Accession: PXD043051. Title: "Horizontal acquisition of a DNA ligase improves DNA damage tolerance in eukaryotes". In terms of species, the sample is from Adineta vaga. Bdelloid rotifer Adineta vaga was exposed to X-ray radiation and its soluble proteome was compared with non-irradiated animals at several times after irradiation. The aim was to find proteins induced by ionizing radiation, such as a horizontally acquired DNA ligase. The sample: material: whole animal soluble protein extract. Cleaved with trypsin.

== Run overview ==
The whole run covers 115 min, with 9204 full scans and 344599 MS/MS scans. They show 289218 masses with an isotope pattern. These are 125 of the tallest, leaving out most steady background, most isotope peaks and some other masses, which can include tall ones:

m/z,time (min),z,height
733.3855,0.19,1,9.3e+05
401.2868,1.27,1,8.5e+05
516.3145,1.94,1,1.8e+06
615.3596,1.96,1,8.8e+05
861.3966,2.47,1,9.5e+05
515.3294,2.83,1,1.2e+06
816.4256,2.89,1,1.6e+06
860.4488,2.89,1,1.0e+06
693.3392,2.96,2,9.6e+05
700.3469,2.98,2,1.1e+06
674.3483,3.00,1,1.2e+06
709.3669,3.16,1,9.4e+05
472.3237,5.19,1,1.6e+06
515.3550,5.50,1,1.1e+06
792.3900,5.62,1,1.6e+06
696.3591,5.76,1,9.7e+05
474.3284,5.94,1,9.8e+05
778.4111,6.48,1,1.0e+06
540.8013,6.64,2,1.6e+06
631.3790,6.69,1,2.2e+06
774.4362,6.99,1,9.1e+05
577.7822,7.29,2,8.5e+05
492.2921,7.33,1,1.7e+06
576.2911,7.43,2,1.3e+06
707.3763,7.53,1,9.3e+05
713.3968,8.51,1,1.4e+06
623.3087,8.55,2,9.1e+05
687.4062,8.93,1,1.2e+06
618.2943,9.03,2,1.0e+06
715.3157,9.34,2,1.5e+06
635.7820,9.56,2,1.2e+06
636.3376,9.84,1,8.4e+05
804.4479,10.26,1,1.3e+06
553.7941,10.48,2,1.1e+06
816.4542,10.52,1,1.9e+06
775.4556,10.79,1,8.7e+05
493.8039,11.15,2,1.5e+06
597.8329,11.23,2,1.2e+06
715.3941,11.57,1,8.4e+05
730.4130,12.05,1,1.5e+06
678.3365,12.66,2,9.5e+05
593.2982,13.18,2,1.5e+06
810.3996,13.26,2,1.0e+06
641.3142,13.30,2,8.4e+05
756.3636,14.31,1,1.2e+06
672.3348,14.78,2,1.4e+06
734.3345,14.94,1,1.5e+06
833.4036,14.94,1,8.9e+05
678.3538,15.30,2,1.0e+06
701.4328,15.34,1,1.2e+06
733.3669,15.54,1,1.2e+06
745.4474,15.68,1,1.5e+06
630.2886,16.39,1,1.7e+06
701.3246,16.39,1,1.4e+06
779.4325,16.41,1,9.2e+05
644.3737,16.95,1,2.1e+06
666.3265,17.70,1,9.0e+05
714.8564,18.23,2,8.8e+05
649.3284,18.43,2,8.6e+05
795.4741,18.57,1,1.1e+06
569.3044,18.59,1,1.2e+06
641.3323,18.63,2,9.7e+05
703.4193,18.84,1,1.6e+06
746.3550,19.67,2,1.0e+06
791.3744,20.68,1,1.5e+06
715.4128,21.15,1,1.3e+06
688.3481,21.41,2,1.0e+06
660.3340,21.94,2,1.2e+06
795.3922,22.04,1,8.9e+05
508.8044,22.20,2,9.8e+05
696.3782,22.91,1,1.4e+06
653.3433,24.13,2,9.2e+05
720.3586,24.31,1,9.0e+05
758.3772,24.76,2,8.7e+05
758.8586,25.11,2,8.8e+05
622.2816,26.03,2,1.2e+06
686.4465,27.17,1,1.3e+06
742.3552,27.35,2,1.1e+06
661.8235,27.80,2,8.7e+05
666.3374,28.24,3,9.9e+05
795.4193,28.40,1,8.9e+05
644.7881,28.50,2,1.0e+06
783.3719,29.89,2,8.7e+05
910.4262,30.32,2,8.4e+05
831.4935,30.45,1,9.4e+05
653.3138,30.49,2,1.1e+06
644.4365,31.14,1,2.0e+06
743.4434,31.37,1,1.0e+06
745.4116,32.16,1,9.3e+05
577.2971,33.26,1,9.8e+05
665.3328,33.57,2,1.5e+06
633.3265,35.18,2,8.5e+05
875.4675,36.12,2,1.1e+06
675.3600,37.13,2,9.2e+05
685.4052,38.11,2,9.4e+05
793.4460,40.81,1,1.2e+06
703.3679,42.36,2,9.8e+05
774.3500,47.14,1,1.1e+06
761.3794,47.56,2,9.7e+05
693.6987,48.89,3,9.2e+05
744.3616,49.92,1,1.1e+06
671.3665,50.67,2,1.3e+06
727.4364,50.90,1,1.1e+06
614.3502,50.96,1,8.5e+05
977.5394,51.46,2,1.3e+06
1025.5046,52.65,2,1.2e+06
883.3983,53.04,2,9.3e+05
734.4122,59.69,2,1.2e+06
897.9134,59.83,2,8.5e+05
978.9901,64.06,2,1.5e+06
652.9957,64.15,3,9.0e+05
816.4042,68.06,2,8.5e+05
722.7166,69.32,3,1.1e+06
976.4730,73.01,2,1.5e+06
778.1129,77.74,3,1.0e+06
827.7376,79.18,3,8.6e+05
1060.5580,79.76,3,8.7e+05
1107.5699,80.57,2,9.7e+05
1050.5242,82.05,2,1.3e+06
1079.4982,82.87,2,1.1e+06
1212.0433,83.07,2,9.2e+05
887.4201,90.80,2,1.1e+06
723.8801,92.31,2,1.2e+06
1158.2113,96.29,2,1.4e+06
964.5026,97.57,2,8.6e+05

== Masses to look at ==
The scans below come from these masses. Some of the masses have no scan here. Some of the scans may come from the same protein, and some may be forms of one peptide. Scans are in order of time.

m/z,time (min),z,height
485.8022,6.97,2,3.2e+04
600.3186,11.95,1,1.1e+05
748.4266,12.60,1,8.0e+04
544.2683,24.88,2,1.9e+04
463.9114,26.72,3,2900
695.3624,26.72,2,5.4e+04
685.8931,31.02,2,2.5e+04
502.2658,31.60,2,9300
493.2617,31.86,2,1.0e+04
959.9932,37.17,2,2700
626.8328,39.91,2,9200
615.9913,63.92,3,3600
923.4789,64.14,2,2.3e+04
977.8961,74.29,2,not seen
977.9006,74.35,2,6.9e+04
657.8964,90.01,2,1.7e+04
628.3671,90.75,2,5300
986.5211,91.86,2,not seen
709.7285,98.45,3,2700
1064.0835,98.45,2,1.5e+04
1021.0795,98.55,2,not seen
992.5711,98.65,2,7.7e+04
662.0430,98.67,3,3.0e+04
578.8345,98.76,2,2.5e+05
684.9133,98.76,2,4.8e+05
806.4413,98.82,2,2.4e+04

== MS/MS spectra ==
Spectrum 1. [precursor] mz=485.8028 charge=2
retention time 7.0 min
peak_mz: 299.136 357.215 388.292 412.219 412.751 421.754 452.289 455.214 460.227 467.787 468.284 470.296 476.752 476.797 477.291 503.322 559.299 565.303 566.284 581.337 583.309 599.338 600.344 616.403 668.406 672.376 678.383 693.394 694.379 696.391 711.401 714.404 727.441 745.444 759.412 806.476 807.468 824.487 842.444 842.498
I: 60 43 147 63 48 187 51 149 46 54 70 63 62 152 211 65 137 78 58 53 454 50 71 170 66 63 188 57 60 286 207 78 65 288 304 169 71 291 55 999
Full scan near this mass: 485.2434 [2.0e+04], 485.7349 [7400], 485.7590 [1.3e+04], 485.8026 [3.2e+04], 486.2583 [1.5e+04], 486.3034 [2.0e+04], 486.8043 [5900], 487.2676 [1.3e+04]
Marked peaks: internal LDK at 357.215 | y3 at 388.292 | b7++ at 412.751 | y7++ at 421.754 | internal PELD at 455.214 | b4 at 468.284 | internal LDKL at 470.296 | parent-H2O++ at 476.797 | parent-NH3++ at 477.291 | y4 at 503.322 | b5-H2O at 565.303 | b5-NH3 at 566.284 | b5 at 583.309 | y5 at 616.403 | b6-H2O at 693.394 | b6-NH3 at 694.379 | internal PELDKL at 696.391 | b6 at 711.401 | y6-H2O at 727.441 | y6 at 745.444 | b7-H2O at 806.476 | b7-NH3 at 807.468 | b7 at 824.487 | y7 at 842.498
Match: KPELDKLK - 0.99
Source protein: adenylate kinase (OXD698_LOCUS10013, A0A818S7J0, Adineta steineri)

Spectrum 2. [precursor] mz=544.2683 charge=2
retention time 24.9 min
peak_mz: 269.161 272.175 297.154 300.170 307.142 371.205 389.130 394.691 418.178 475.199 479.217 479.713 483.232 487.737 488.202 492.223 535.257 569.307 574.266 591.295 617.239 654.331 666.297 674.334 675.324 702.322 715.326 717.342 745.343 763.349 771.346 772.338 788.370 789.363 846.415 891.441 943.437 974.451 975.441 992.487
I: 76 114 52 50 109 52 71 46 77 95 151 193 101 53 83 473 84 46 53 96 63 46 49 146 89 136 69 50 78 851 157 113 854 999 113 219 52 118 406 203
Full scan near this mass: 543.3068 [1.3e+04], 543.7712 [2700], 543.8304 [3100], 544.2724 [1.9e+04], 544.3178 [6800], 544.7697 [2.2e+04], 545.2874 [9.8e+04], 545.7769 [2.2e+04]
Marked peaks: -
Match: unassigned

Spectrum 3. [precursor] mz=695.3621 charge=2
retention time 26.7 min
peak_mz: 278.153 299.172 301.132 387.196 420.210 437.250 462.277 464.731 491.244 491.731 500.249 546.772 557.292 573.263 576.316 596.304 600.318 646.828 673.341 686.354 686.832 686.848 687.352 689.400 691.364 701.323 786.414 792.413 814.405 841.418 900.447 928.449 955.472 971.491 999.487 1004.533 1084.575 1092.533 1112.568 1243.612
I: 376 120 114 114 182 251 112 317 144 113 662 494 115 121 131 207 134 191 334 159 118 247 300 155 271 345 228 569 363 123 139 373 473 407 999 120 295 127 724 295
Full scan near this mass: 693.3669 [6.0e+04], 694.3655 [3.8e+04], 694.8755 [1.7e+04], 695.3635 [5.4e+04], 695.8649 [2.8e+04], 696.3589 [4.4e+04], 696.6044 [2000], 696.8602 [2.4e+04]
Marked peaks: y2 at 278.153 | internal LNA at 299.172 | b3 at 387.196 | y4 at 462.277 | b8++ at 464.731 | b9-H2O++ at 491.244 | b9-NH3++ at 491.731 | b9++ at 500.249 | b5 at 573.263 | y5 at 576.316 | parent-H2O++ at 686.354 | parent-NH3++ at 686.848 | parent-NH3++ isotope at 687.352 | y6 at 689.400 | b6 at 701.323 | a7 at 786.414 | b7 at 814.405 | b8 at 928.449 | a9 at 971.491 | b9 at 999.487 | a10 at 1084.575 | b10 at 1112.568 | b11 at 1243.612
Match: TERGEQLNALMK - 0.99
Source protein: adenylate kinase (OXD698_LOCUS10013, A0A818S7J0, Adineta steineri)

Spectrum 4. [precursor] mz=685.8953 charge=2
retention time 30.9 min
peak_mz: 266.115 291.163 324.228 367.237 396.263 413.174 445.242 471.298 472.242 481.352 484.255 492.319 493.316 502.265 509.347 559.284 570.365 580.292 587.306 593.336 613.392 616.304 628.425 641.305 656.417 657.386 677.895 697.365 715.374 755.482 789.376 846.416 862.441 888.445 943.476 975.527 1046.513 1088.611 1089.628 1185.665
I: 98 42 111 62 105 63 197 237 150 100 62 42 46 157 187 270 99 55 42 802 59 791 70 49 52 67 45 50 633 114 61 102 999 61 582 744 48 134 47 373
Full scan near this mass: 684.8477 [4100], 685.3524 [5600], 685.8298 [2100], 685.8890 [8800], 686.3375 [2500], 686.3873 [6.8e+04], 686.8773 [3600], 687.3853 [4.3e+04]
Marked peaks: y3 at 291.163 | internal PLI at 324.228 | b4 at 396.263 | y5 at 445.242 | internal PLIF at 471.298 | a5 at 481.352 | y6-H2O at 484.255 | b5-NH3 at 492.319 | y6 at 502.265 | b5 at 509.347 | y7 at 559.284 | internal PLIFV at 570.365 | y13++ at 593.336 | y8 at 616.304 | b6 at 656.417 | y14++ at 657.386 | y9-H2O at 697.365 | y9 at 715.374 | b7 at 755.482 | y10 at 862.441 | y11 at 975.527 | y12 at 1088.611 | y13 at 1185.665
Match: GKPLIFVGGGPGSGK - 0.50; else GKPIIFVGGGPGSGK - 0.50
I/L variants: identical fragment masses.
Source protein: a variant or close relative of adenylate kinase (OXD698_LOCUS10013, A0A818S7J0, Adineta steineri)

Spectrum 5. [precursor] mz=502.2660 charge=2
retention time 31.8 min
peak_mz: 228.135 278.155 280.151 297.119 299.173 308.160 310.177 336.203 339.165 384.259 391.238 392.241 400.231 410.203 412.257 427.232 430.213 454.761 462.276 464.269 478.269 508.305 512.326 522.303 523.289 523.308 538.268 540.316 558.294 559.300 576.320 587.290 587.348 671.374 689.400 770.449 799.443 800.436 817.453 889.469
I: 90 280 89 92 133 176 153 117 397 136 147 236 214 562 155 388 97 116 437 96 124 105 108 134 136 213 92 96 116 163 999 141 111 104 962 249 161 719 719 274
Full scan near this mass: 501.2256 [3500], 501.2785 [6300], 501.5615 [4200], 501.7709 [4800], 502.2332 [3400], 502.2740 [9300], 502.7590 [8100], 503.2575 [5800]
Against scan 3, the neutral mass is about 386.19 Da lighter. The peaks in common include scan 3's y2, y4, y5 and y6.
Marked peaks: internal LN at 228.135 | y2 at 278.155 | y5-NH3++ at 280.151 | b3-H2O at 297.119 | internal LNA at 299.173 | y3 at 391.238 | b4-H2O at 410.203 | internal LNAL at 412.257 | internal QLNA at 427.232 | internal NALM at 430.213 | y4 at 462.276 | y5-NH3 at 559.300 | y5 at 576.320 | y6 at 689.400 | y7-NH3 at 800.436 | y7 at 817.453
Match: GEQLNALMK - 0.99
Source protein: adenylate kinase (OXD698_LOCUS10013, A0A818S7J0, Adineta steineri)

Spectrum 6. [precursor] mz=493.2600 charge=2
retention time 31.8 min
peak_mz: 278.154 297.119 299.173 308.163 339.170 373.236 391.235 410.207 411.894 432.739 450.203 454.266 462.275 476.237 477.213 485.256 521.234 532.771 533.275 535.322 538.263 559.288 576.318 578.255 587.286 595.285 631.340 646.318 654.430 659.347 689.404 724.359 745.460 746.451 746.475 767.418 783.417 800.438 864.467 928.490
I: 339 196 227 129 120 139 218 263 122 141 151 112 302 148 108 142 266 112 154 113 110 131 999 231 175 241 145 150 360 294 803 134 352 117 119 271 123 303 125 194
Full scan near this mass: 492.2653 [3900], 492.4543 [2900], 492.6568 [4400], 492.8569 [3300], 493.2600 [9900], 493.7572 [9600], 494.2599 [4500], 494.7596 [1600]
Against scan 5, the neutral mass is about 18.01 Da lighter. Shared peaks include that scan's y2, y3, y4, y5 and y6.
Marked peaks: y2 at 278.154 | b3 at 297.119 | internal LNA at 299.173 | y3 at 391.235 | b4 at 410.207 | y4 at 462.275 | y5-NH3 at 559.288 | y5 at 576.318 | b6-NH3 at 578.255 | b6 at 595.285 | y6 at 689.404 | y7-NH3 at 800.438 | y8 at 928.490
Match: GE(-h2o)QLNALMK - 0.85
Source protein: adenylate kinase (OXD698_LOCUS10013, A0A818S7J0, Adineta steineri)

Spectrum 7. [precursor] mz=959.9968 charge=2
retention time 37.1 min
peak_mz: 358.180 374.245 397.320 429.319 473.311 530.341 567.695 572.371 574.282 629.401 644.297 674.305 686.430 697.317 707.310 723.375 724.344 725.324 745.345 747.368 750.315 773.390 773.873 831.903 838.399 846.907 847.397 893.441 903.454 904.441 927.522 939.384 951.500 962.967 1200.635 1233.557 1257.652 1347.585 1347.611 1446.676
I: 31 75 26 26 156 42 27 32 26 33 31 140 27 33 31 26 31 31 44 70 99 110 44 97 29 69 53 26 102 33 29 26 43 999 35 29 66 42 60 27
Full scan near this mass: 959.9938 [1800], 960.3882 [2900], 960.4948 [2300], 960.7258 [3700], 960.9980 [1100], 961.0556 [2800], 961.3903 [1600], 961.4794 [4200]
Marked peaks: b3 at 374.245 | b4 at 473.311 | b5 at 572.371 | b6 at 629.401 | y13++ at 674.305 | b7 at 686.430 | y6 at 750.315 | y15++ at 773.390 | y16-NH3++ at 838.399 | y16++ at 846.907 | y17++ at 903.454 | b10 at 927.522 | y11 at 1233.557 | y13 at 1347.611 | y14 at 1446.676
Match: IIFVVGGPGSGK(cam)GTQC(cam)ER - 0.70
Source protein: adenylate kinase (OXD698_LOCUS10013, A0A818S7J0, Adineta steineri), if the peptide is right

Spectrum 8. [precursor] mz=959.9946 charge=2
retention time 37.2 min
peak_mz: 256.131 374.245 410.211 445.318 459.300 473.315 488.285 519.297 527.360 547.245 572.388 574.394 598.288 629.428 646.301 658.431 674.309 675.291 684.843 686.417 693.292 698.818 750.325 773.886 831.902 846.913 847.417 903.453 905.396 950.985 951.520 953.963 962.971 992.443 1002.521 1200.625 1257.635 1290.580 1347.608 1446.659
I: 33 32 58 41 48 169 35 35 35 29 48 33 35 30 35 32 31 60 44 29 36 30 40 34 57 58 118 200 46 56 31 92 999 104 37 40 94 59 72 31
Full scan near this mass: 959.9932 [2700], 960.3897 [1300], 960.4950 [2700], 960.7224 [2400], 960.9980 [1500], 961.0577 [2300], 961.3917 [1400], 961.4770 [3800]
Marked peaks: b3 at 374.245 | a4 at 445.318 | internal IFVV at 459.300 | b4 at 473.315 | b5 at 572.388 | a7 at 658.431 | y13++ at 674.309 | y5-H2O at 675.291 | b7 at 686.417 | y5 at 693.292 | y6 at 750.325 | y16++ at 846.913 | y16++ isotope at 847.417 | y17++ at 903.453 | parent-H2O++ at 950.985 | y8 at 992.443 | y12 at 1290.580 | y13 at 1347.608 | y14 at 1446.659
Match: IIFVVGGPGSGK(cam)GTQC(cam)ER - 0.70
Source protein: adenylate kinase (OXD698_LOCUS10013, A0A818S7J0, Adineta steineri), if the peptide is right

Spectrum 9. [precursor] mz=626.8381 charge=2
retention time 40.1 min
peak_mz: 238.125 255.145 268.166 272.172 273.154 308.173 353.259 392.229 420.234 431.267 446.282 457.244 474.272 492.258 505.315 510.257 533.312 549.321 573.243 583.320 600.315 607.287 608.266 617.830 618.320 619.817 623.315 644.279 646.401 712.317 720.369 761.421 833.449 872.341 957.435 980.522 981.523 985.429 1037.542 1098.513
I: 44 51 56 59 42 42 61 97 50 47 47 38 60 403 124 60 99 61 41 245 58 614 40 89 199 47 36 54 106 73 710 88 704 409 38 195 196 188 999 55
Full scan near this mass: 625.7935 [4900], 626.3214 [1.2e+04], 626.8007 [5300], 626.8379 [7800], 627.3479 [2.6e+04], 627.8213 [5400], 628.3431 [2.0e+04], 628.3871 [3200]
Marked peaks: b3-H2O at 255.145 | y2 at 272.172 | b3 at 273.154 | internal GFLI at 431.267 | y4 at 492.258 | a5 at 505.315 | b5 at 533.312 | y10++ at 583.320 | y5 at 607.287 | parent-H2O++ at 617.830 | parent-NH3++ at 618.320 | b6 at 646.401 | y6 at 720.369 | b7 at 761.421 | y7 at 833.449 | y8 at 980.522 | b9 at 981.523 | y9 at 1037.542
Match: SKGFLIDGYPR - 0.99
Source protein: adenylate kinase (OXD698_LOCUS10013, A0A818S7J0, Adineta steineri)

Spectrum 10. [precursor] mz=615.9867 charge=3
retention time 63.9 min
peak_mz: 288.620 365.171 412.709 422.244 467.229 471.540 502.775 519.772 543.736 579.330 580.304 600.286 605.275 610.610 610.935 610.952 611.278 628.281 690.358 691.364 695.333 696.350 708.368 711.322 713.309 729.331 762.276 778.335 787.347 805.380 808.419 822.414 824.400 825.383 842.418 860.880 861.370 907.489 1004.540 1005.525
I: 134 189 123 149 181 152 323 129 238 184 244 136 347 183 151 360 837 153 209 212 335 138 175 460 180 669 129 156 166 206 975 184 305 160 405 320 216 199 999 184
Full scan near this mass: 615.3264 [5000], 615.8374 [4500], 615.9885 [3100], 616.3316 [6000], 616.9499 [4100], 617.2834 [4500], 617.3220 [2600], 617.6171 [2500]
Marked peaks: b6++ at 365.171 | b7-H2O++ at 412.709 | y3 at 467.229 | y8++ at 502.775 | b9++ at 519.772 | y4 at 580.304 | a5 at 600.286 | b5 at 628.281 | b12++ at 690.358 | y5 at 695.333 | b6-H2O at 711.322 | b6 at 729.331 | y6 at 808.419 | b7-H2O at 824.400 | b7-NH3 at 825.383 | b7 at 842.418 | y7 at 907.489 | y8 at 1004.540
Match: TFHNQTIPVLDLYER - 0.99
Source protein: a variant or close relative of adenylate kinase (OXD698_LOCUS10013, A0A818S7J0, Adineta steineri)

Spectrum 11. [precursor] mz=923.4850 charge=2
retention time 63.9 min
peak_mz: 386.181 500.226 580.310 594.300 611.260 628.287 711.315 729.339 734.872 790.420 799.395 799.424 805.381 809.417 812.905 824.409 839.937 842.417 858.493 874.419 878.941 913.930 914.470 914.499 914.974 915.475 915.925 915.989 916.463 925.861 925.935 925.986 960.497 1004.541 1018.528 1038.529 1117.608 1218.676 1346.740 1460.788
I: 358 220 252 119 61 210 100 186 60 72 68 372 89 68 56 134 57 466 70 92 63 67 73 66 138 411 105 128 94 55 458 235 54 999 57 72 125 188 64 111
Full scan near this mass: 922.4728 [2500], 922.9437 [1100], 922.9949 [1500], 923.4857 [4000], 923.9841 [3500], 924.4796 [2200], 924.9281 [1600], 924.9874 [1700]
The same neutral mass as scan 10, at another charge and at about the same time. The peaks in common include that scan's b5, b6, b7, y4 and y8.
Marked peaks: b3 at 386.181 | b4 at 500.226 | y4 at 580.310 | b5-NH3 at 611.260 | b5 at 628.287 | b6-H2O at 711.315 | b6 at 729.339 | y6-H2O at 790.420 | y13++ at 799.424 | b7-H2O at 824.409 | b7 at 842.417 | parent-H2O++ at 914.470 | parent-NH3++ at 914.974 | y8 at 1004.541 | b9 at 1038.529 | y10 at 1218.676 | y11 at 1346.740 | y12 at 1460.788
Match: TFHNQTIPVLDLYER - 0.99
Source protein: a variant or close relative of adenylate kinase (OXD698_LOCUS10013, A0A818S7J0, Adineta steineri)

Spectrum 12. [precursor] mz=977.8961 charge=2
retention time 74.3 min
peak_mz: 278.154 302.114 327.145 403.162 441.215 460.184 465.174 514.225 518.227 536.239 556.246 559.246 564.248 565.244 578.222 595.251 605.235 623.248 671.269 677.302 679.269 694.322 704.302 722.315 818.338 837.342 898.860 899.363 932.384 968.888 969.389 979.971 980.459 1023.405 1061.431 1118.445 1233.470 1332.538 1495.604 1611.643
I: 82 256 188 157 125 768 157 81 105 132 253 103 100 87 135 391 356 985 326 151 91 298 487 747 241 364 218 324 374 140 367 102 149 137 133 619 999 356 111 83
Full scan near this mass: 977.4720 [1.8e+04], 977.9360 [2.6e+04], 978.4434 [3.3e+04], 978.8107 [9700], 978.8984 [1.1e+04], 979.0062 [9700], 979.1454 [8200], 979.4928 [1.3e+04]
Marked peaks: y2 at 278.154 | internal WD at 302.114 | b3-H2O at 327.145 | internal TWD at 403.162 | y3 at 441.215 | b4 at 460.184 | internal WDY at 465.174 | y4 at 556.246 | internal WDYV at 564.248 | a5 at 595.251 | b5-H2O at 605.235 | b5 at 623.248 | y5 at 671.269 | a6 at 694.322 | b6-H2O at 704.302 | b6 at 722.315 | y6 at 818.338 | b7 at 837.342 | y14++ at 898.860 | y14++ isotope at 899.363 | y7 at 932.384 | parent-H2O++ at 968.888 | parent-NH3++ at 969.389 | b9 at 1023.405 | y8 at 1061.431 | y9 at 1118.445 | y10 at 1233.470 | y11 at 1332.538 | y12 at 1495.604
Match: GTWDYVDGENFDS(fo)YMK - 0.90
Source protein: a variant or close relative of Lipocalin/cytosolic fatty-acid binding domain-containing protein (EDS130_LOCUS25944, A0A814XC43, Adineta ricciae)

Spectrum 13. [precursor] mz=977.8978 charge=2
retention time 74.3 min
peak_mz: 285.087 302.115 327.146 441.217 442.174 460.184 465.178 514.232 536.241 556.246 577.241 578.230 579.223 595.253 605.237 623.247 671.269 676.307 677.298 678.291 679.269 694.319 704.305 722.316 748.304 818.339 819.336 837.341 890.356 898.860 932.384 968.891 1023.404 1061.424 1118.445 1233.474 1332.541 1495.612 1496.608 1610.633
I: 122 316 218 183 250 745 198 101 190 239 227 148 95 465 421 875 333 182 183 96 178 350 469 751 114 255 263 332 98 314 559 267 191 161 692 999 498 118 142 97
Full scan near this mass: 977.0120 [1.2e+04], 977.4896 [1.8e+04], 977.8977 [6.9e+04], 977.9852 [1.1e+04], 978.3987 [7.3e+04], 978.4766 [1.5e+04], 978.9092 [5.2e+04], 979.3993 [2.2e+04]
The same precursor as scan 12 and at about the same time. The peaks in common include scan 12's y6, y7, y8, y9, y10, y11, y12 and y14++.
Marked peaks: internal WD at 302.115 | b3-H2O at 327.146 | y3 at 441.217 | b4-H2O at 442.174 | b4 at 460.184 | internal WDY at 465.178 | y4 at 556.246 | a5 at 595.253 | b5-H2O at 605.237 | b5 at 623.247 | y5 at 671.269 | a6 at 694.319 | b6-H2O at 704.305 | b6 at 722.316 | y12++ at 748.304 | y6 at 818.339 | b7-H2O at 819.336 | b7 at 837.341 | y14++ at 898.860 | y7 at 932.384 | parent-H2O++ at 968.891 | b9 at 1023.404 | y8 at 1061.424 | y9 at 1118.445 | y10 at 1233.474 | y11 at 1332.541 | y12 at 1495.612 | y12 isotope at 1496.608 | y13 at 1610.633
Match: GTWDYVDGENFDS(fo)YMK - 0.90
Source protein: a variant or close relative of Lipocalin/cytosolic fatty-acid binding domain-containing protein (EDS130_LOCUS25944, A0A814XC43, Adineta ricciae)

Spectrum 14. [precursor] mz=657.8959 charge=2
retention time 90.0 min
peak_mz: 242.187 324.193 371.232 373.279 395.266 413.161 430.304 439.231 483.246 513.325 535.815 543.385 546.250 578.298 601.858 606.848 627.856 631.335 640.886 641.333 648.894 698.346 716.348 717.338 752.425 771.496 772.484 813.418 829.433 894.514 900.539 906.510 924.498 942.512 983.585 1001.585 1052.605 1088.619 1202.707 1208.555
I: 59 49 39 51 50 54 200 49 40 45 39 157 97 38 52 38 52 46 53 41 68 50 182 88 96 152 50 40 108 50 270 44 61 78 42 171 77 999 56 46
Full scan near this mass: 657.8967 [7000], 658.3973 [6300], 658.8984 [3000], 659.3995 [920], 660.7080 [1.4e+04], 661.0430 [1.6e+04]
Marked peaks: y2-H2O at 242.187 | y3 at 373.279 | y4 at 430.304 | y5 at 543.385 | parent-H2O++ at 648.894 | y7 at 771.496 | y8 at 900.539 | b9-H2O at 924.498 | b9 at 942.512 | y9 at 1001.585 | y10 at 1088.619
Match: LISTEDILGLLK - 0.65; else LISTEDILGLIK - 0.35
I/L variants: identical fragment masses.
Source protein: adenylate kinase (OXD698_LOCUS10013, A0A818S7J0, Adineta steineri)

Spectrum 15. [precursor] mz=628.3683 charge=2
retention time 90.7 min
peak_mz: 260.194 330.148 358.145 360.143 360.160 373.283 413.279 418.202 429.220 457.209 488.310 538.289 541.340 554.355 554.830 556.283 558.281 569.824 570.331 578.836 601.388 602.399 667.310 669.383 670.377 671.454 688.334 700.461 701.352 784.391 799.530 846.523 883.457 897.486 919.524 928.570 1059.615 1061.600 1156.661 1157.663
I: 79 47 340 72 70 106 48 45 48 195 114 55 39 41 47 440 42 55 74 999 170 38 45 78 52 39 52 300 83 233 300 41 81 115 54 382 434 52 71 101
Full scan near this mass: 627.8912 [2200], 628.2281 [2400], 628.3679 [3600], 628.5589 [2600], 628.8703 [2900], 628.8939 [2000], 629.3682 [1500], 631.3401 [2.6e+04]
Marked peaks: y2 at 260.194 | internal PME at 358.145 | internal MEV at 360.160 | y3 at 373.283 | a4 at 429.220 | b4 at 457.209 | y4 at 488.310 | b5 at 556.283 | y10-H2O++ at 569.824 | y10-NH3++ at 570.331 | y10++ at 578.836 | y5 at 601.388 | y6 at 700.461 | y7 at 799.530 | b8 at 883.457 | y8 at 928.570 | y9 at 1059.615 | y10 at 1156.661 | y10 isotope at 1157.663
Match: VPMEVVLDLLK - 0.99
Source protein: adenylate kinase (OXD698_LOCUS10013, A0A818S7J0, Adineta steineri)

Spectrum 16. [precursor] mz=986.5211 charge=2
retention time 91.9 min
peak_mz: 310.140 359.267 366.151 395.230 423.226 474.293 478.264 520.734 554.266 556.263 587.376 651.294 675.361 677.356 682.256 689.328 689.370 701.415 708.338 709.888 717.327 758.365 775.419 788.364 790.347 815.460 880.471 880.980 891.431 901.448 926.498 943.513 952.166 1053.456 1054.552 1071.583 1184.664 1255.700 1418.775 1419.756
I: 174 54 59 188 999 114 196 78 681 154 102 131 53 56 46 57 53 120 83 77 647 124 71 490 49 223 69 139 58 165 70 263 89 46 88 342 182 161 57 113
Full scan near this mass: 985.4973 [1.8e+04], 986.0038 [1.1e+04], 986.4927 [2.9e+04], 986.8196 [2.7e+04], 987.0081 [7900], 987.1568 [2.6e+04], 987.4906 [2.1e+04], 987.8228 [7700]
Marked peaks: -
Match: unknown

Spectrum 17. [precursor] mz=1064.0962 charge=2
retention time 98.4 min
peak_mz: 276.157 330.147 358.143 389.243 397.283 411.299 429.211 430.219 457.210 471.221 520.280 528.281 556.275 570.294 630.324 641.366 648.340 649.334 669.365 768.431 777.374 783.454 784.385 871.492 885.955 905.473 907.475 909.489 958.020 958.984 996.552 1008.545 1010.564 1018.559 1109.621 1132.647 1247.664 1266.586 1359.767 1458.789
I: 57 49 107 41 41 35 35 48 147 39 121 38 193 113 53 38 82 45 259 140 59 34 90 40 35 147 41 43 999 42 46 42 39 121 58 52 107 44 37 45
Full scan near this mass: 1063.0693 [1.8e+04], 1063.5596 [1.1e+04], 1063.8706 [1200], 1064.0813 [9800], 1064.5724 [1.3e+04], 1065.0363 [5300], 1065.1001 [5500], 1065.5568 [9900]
Marked peaks: y2 at 276.157 | internal PME at 358.143 | y3 at 389.243 | internal VPME at 457.210 | y4 at 520.280 | internal PMEVV at 556.275 | b5 at 570.294 | a6 at 641.366 | b6 at 669.365 | b7 at 768.431 | y6 at 777.374 | y7 at 905.473 | y15++ at 909.489 | y16++ at 958.020 | b9 at 996.552 | y8 at 1018.559 | b10 at 1109.621 | y11 at 1359.767
Match: LVPMEVVLDLLKE(me)NMLEK - 0.55
Source protein: a variant or close relative of adenylate kinase (OXD698_LOCUS10013, A0A818S7J0, Adineta steineri), if the peptide is right

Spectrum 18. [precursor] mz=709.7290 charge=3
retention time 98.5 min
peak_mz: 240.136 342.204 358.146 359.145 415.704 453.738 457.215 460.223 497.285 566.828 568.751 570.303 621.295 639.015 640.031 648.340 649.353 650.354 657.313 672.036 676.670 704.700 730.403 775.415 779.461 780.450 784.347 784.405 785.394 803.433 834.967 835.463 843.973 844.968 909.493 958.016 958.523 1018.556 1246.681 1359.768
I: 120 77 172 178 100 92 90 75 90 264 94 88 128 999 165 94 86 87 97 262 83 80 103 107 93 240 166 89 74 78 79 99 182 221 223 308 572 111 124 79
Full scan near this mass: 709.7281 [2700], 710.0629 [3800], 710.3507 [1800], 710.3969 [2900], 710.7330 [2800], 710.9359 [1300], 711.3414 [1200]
Marked peaks: internal LDL at 342.204 | internal PME at 358.146 | internal VPME at 457.215 | b5 at 570.303 | y16+++ at 639.015 | y5 at 648.340 | y17+++ at 672.036 | y13++ at 779.461 | y14-H2O++ at 834.967 | y14-NH3++ at 835.463 | y14++ at 843.973 | y15++ at 909.493 | y16++ at 958.016 | y16++ isotope at 958.523 | y8 at 1018.556 | y10 at 1246.681 | y11 at 1359.768
Match: LVPMEVVLDLLKENMLE(me)K - 0.35
Source protein: a variant or close relative of adenylate kinase (OXD698_LOCUS10013, A0A818S7J0, Adineta steineri), if the peptide is right

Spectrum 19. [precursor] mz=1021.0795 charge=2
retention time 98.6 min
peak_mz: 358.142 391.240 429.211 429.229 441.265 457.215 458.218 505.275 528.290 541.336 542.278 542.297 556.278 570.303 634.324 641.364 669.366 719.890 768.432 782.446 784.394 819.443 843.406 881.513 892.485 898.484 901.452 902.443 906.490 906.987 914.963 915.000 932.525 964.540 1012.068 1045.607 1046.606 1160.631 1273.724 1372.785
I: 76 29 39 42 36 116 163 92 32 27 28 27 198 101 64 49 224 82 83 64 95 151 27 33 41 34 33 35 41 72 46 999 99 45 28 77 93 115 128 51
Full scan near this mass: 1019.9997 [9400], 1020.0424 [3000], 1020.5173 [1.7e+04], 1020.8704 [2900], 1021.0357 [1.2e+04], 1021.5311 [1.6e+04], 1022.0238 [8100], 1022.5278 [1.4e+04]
Marked peaks: internal PME at 358.142 | y3 at 391.240 | internal K(cam)EN at 429.211 | internal VPME at 457.215 | y4 at 505.275 | internal LLK(cam)E at 541.336 | a5 at 542.297 | internal PMEVV at 556.278 | b5 at 570.303 | y5 at 634.324 | b6 at 669.366 | b7 at 768.432 | y6 at 819.443 | b8 at 881.513 | y15-NH3++ at 906.490 | y15-NH3++ isotope at 906.987 | y15++ at 915.000 | y7 at 932.525 | y16++ at 964.540 | parent-H2O++ at 1012.068 | y8 at 1045.607 | y8 isotope at 1046.606 | y9 at 1160.631 | y10 at 1273.724 | y11 at 1372.785
Match: LVPMEVVLDLLK(cam)ENMIK - 0.75
Source protein: adenylate kinase (OXD698_LOCUS10013, A0A818S7J0, Adineta steineri), if the peptide is right

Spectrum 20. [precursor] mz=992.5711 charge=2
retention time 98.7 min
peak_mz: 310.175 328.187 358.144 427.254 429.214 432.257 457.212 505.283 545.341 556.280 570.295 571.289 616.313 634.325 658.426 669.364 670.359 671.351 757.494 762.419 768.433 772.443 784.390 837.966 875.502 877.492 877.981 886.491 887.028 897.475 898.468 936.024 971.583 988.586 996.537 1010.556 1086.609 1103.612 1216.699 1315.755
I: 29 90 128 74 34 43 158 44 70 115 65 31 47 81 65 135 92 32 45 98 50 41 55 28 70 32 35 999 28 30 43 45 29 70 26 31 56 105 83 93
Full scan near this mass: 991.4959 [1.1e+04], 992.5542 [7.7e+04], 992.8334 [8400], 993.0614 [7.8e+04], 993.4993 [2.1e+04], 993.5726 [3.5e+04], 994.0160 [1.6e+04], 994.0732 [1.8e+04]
Marked peaks: internal EVV-H2O at 310.175 | internal EVV at 328.187 | internal PME at 358.144 | internal VVLD at 427.254 | internal VPME at 457.212 | y4 at 505.283 | internal PMEVV at 556.280 | b5 at 570.295 | y5-H2O at 616.313 | y5 at 634.325 | b6 at 669.364 | y6 at 762.419 | b7 at 768.433 | y13++ at 772.443 | y14++ at 837.966 | y7 at 875.502 | y15-H2O++ at 877.492 | y15-NH3++ at 877.981 | y15++ at 886.491 | y16++ at 936.024 | y8 at 988.586 | b9 at 996.537 | y9 at 1103.612 | y10 at 1216.699 | y11 at 1315.755
Match: LVPMEVVLDLLKENMIK - 0.99
Source protein: adenylate kinase (OXD698_LOCUS10013, A0A818S7J0, Adineta steineri)

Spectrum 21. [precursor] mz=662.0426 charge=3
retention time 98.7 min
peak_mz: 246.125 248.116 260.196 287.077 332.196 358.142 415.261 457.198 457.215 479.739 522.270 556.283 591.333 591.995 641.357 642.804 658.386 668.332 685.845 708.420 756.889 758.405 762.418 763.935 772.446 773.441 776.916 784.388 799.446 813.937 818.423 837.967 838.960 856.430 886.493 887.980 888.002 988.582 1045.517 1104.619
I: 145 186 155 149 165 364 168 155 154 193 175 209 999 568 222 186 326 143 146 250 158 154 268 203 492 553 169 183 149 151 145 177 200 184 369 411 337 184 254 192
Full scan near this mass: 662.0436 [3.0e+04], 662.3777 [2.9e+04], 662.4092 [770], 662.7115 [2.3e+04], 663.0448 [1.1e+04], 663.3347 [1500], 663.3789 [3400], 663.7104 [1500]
The same neutral mass as scan 20, in a different charge state and at about the same time. Recurring here: that scan's y6, y8, y13++, y14++ and y15++.
Marked peaks: y2 at 260.196 | internal PME at 358.142 | internal VPME at 457.215 | internal PMEVV at 556.283 | y11++ at 658.386 | y6 at 762.418 | y13-NH3++ at 763.935 | y13++ at 772.446 | y14++ at 837.967 | y15++ at 886.493 | y8 at 988.582
Match: LVPMEVVLDLLKENMIK - 0.90
Source protein: adenylate kinase (OXD698_LOCUS10013, A0A818S7J0, Adineta steineri)

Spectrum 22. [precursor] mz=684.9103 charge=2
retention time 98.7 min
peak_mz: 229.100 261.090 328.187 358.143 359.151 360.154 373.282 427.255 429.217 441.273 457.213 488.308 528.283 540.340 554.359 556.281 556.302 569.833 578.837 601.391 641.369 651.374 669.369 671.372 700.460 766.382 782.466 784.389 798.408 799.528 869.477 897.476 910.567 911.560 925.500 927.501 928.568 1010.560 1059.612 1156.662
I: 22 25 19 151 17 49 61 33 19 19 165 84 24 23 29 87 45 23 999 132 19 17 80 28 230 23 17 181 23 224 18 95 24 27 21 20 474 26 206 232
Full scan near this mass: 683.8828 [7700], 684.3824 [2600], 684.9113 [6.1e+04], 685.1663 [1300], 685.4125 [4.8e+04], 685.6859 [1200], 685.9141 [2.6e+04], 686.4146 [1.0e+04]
Against scan 15, this peptide measures about 113.08 Da heavier. Shared peaks include that scan's y4, y5, y6, y7, y8, y9, y10 and y10++. Moved by the same mass: that scan's b5 to 669.369 (b6 here).
Marked peaks: internal PM at 229.100 | internal ME at 261.090 | internal EVV at 328.187 | internal PME at 358.143 | y3 at 373.282 | internal VVLD at 427.255 | internal EVVL at 441.273 | internal VPME at 457.213 | y4 at 488.308 | internal PMEVV at 556.281 | y10-H2O++ at 569.833 | y10++ at 578.837 | y5 at 601.391 | a6 at 641.369 | b6 at 669.369 | y6 at 700.460 | y7 at 799.528 | y8-H2O at 910.567 | y8 at 928.568 | y9 at 1059.612 | y10 at 1156.662
Match: LVPMEVVLDLLK - 0.99
Source protein: adenylate kinase (OXD698_LOCUS10013, A0A818S7J0, Adineta steineri)

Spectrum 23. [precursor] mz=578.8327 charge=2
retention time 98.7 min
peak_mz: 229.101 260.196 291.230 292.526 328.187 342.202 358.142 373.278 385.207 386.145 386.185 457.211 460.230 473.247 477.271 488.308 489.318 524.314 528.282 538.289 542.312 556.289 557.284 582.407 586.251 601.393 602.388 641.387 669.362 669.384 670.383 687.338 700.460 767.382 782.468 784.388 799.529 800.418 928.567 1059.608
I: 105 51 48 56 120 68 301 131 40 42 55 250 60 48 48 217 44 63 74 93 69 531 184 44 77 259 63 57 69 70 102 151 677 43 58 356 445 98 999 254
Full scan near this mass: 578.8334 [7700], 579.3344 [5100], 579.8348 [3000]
Compared with scan 15, this peptide measures about 99.07 Da lighter. The peaks in common include scan 15's y2, y3, y4, y5, y6, y7, y8 and y9. Shifted by that mass: that scan's b4 to 358.142 (b3 here), b5 to 457.211 (b4 here), b8 to 784.388 (b7 here).
Marked peaks: b2 at 229.101 | y2 at 260.196 | internal EVV at 328.187 | internal LDL at 342.202 | b3 at 358.142 | y3 at 373.278 | b4 at 457.211 | y4 at 488.308 | y5 at 601.393 | b6 at 669.362 | y6 at 700.460 | b7 at 784.388 | y7 at 799.529 | y8 at 928.567 | y9 at 1059.608
Match: PMEVVLDLLK - 0.99
Source protein: adenylate kinase (OXD698_LOCUS10013, A0A818S7J0, Adineta steineri)

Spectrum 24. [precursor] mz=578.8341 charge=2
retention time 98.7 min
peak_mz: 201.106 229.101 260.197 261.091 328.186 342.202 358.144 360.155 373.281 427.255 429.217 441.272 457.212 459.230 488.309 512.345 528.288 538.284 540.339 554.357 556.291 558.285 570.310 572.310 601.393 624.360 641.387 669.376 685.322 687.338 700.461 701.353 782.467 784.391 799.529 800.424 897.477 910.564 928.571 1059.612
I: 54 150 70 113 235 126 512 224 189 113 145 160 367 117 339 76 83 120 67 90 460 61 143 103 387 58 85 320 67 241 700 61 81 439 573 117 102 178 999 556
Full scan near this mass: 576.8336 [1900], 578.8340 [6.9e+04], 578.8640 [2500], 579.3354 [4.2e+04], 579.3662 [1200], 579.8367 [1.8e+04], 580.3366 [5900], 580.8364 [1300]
The same precursor as scan 23 and at about the same time. Recurring here: scan 23's y2, y3, y4, y5, y6, y7, y8 and y9.
Marked peaks: a2 at 201.106 | b2 at 229.101 | y2 at 260.197 | internal ME at 261.091 | internal EVV at 328.186 | internal LDL at 342.202 | b3 at 358.144 | y3 at 373.281 | internal VVLD at 427.255 | a4 at 429.217 | internal EVVL at 441.272 | b4 at 457.212 | internal MEVV at 459.230 | y4 at 488.309 | y5 at 601.393 | y6 at 700.461 | b7 at 784.391 | y7 at 799.529 | b8 at 897.477 | y8-H2O at 910.564 | y8 at 928.571 | y9 at 1059.612
Match: PMEVVLDLLK - 0.99
Source protein: adenylate kinase (OXD698_LOCUS10013, A0A818S7J0, Adineta steineri)

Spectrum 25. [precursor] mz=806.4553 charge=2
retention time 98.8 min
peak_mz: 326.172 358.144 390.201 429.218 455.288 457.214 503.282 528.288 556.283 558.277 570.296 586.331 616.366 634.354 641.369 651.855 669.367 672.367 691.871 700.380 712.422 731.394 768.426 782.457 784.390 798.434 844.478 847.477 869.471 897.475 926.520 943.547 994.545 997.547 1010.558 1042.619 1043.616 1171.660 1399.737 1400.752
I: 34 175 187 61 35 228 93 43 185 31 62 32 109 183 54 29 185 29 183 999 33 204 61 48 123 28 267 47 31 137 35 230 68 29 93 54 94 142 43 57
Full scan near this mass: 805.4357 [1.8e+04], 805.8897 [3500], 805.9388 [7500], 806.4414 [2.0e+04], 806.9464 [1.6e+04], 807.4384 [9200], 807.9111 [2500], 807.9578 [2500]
Relative to scan 22, the neutral mass is about 243.09 Da heavier. The peaks in common include that scan's b6. Shifted by that mass: that scan's y3 to 616.366 (y5 here), y4 to 731.394 (y6 here), y5 to 844.478 (y7 here), y6 to 943.547 (y8 here), y7 to 1042.619 (y9 here).
Marked peaks: internal PME at 358.144 | y3 at 390.201 | internal LDLL at 455.288 | internal VPME at 457.214 | y4 at 503.282 | internal PMEVV at 556.283 | b5 at 570.296 | y10++ at 586.331 | y5 at 616.366 | a6 at 641.369 | y11++ at 651.855 | b6 at 669.367 | y12-NH3++ at 691.871 | y12++ at 700.380 | y6 at 731.394 | b7 at 768.426 | y7 at 844.478 | y8-NH3 at 926.520 | y8 at 943.547 | y9 at 1042.619 | y10 at 1171.660 | y12 at 1399.737 | y12 isotope at 1400.752
Match: LVPMEVVLDLLKEN - 0.99
Source protein: adenylate kinase (OXD698_LOCUS10013, A0A818S7J0, Adineta steineri)

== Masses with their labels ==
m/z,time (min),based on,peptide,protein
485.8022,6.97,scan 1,KPELDKLK,adenylate kinase (A0A818S7J0)
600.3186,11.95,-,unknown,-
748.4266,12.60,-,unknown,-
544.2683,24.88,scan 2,unknown,-
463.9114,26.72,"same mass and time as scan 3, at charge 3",TERGEQLNALMK,adenylate kinase (A0A818S7J0)
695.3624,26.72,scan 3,TERGEQLNALMK,adenylate kinase (A0A818S7J0)
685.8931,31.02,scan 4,GKPLIFVGGGPGSGK (I or L uncertain),a variant or close relative of adenylate kinase (A0A818S7J0)
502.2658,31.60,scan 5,GEQLNALMK,adenylate kinase (A0A818S7J0)
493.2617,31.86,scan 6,GE(-h2o)QLNALMK,adenylate kinase (A0A818S7J0)
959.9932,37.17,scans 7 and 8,IIFVVGGPGSGK(cam)GTQC(cam)ER (uncertain),"adenylate kinase (A0A818S7J0), if the peptide is right"
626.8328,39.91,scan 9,SKGFLIDGYPR,adenylate kinase (A0A818S7J0)
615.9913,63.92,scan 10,TFHNQTIPVLDLYER,a variant or close relative of adenylate kinase (A0A818S7J0)
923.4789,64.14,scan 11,TFHNQTIPVLDLYER,a variant or close relative of adenylate kinase (A0A818S7J0)
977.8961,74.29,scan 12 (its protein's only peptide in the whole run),GTWDYVDGENFDS(fo)YMK,a variant or close relative of Lipocalin/cytosolic fatty-acid binding domain-containing protein (A0A814XC43) (rests on one peptide)
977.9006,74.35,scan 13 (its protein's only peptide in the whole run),GTWDYVDGENFDS(fo)YMK,a variant or close relative of Lipocalin/cytosolic fatty-acid binding domain-containing protein (A0A814XC43) (rests on one peptide)
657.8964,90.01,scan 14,LISTEDILGLLK (I or L uncertain),adenylate kinase (A0A818S7J0)
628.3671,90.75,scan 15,VPMEVVLDLLK,adenylate kinase (A0A818S7J0)
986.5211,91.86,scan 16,unknown,-
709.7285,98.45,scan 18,LVPMEVVLDLLKENMLE(me)K (only a guess),"a variant or close relative of adenylate kinase (A0A818S7J0), if the peptide is right"
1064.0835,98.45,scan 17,LVPMEVVLDLLKE(me)NMLEK (uncertain),"a variant or close relative of adenylate kinase (A0A818S7J0), if the peptide is right"
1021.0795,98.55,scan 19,LVPMEVVLDLLK(cam)ENMIK (uncertain),"adenylate kinase (A0A818S7J0), if the peptide is right"
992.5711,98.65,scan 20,LVPMEVVLDLLKENMIK,adenylate kinase (A0A818S7J0)
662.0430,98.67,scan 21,LVPMEVVLDLLKENMIK,adenylate kinase (A0A818S7J0)
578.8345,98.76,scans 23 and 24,PMEVVLDLLK,adenylate kinase (A0A818S7J0)
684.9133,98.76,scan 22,LVPMEVVLDLLK,adenylate kinase (A0A818S7J0)
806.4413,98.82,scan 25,LVPMEVVLDLLKEN,adenylate kinase (A0A818S7J0)

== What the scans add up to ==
- Scans 1, 3, 4, 5, 6, 9, 10, 11, 14, 15, 20, 21, 22, 23, 24 and 25: 12 peptides of adenylate kinase (OXD698_LOCUS10013, A0A818S7J0, Adineta steineri) or of its close relatives. Scans 7, 8, 17, 18 and 19 may belong here too.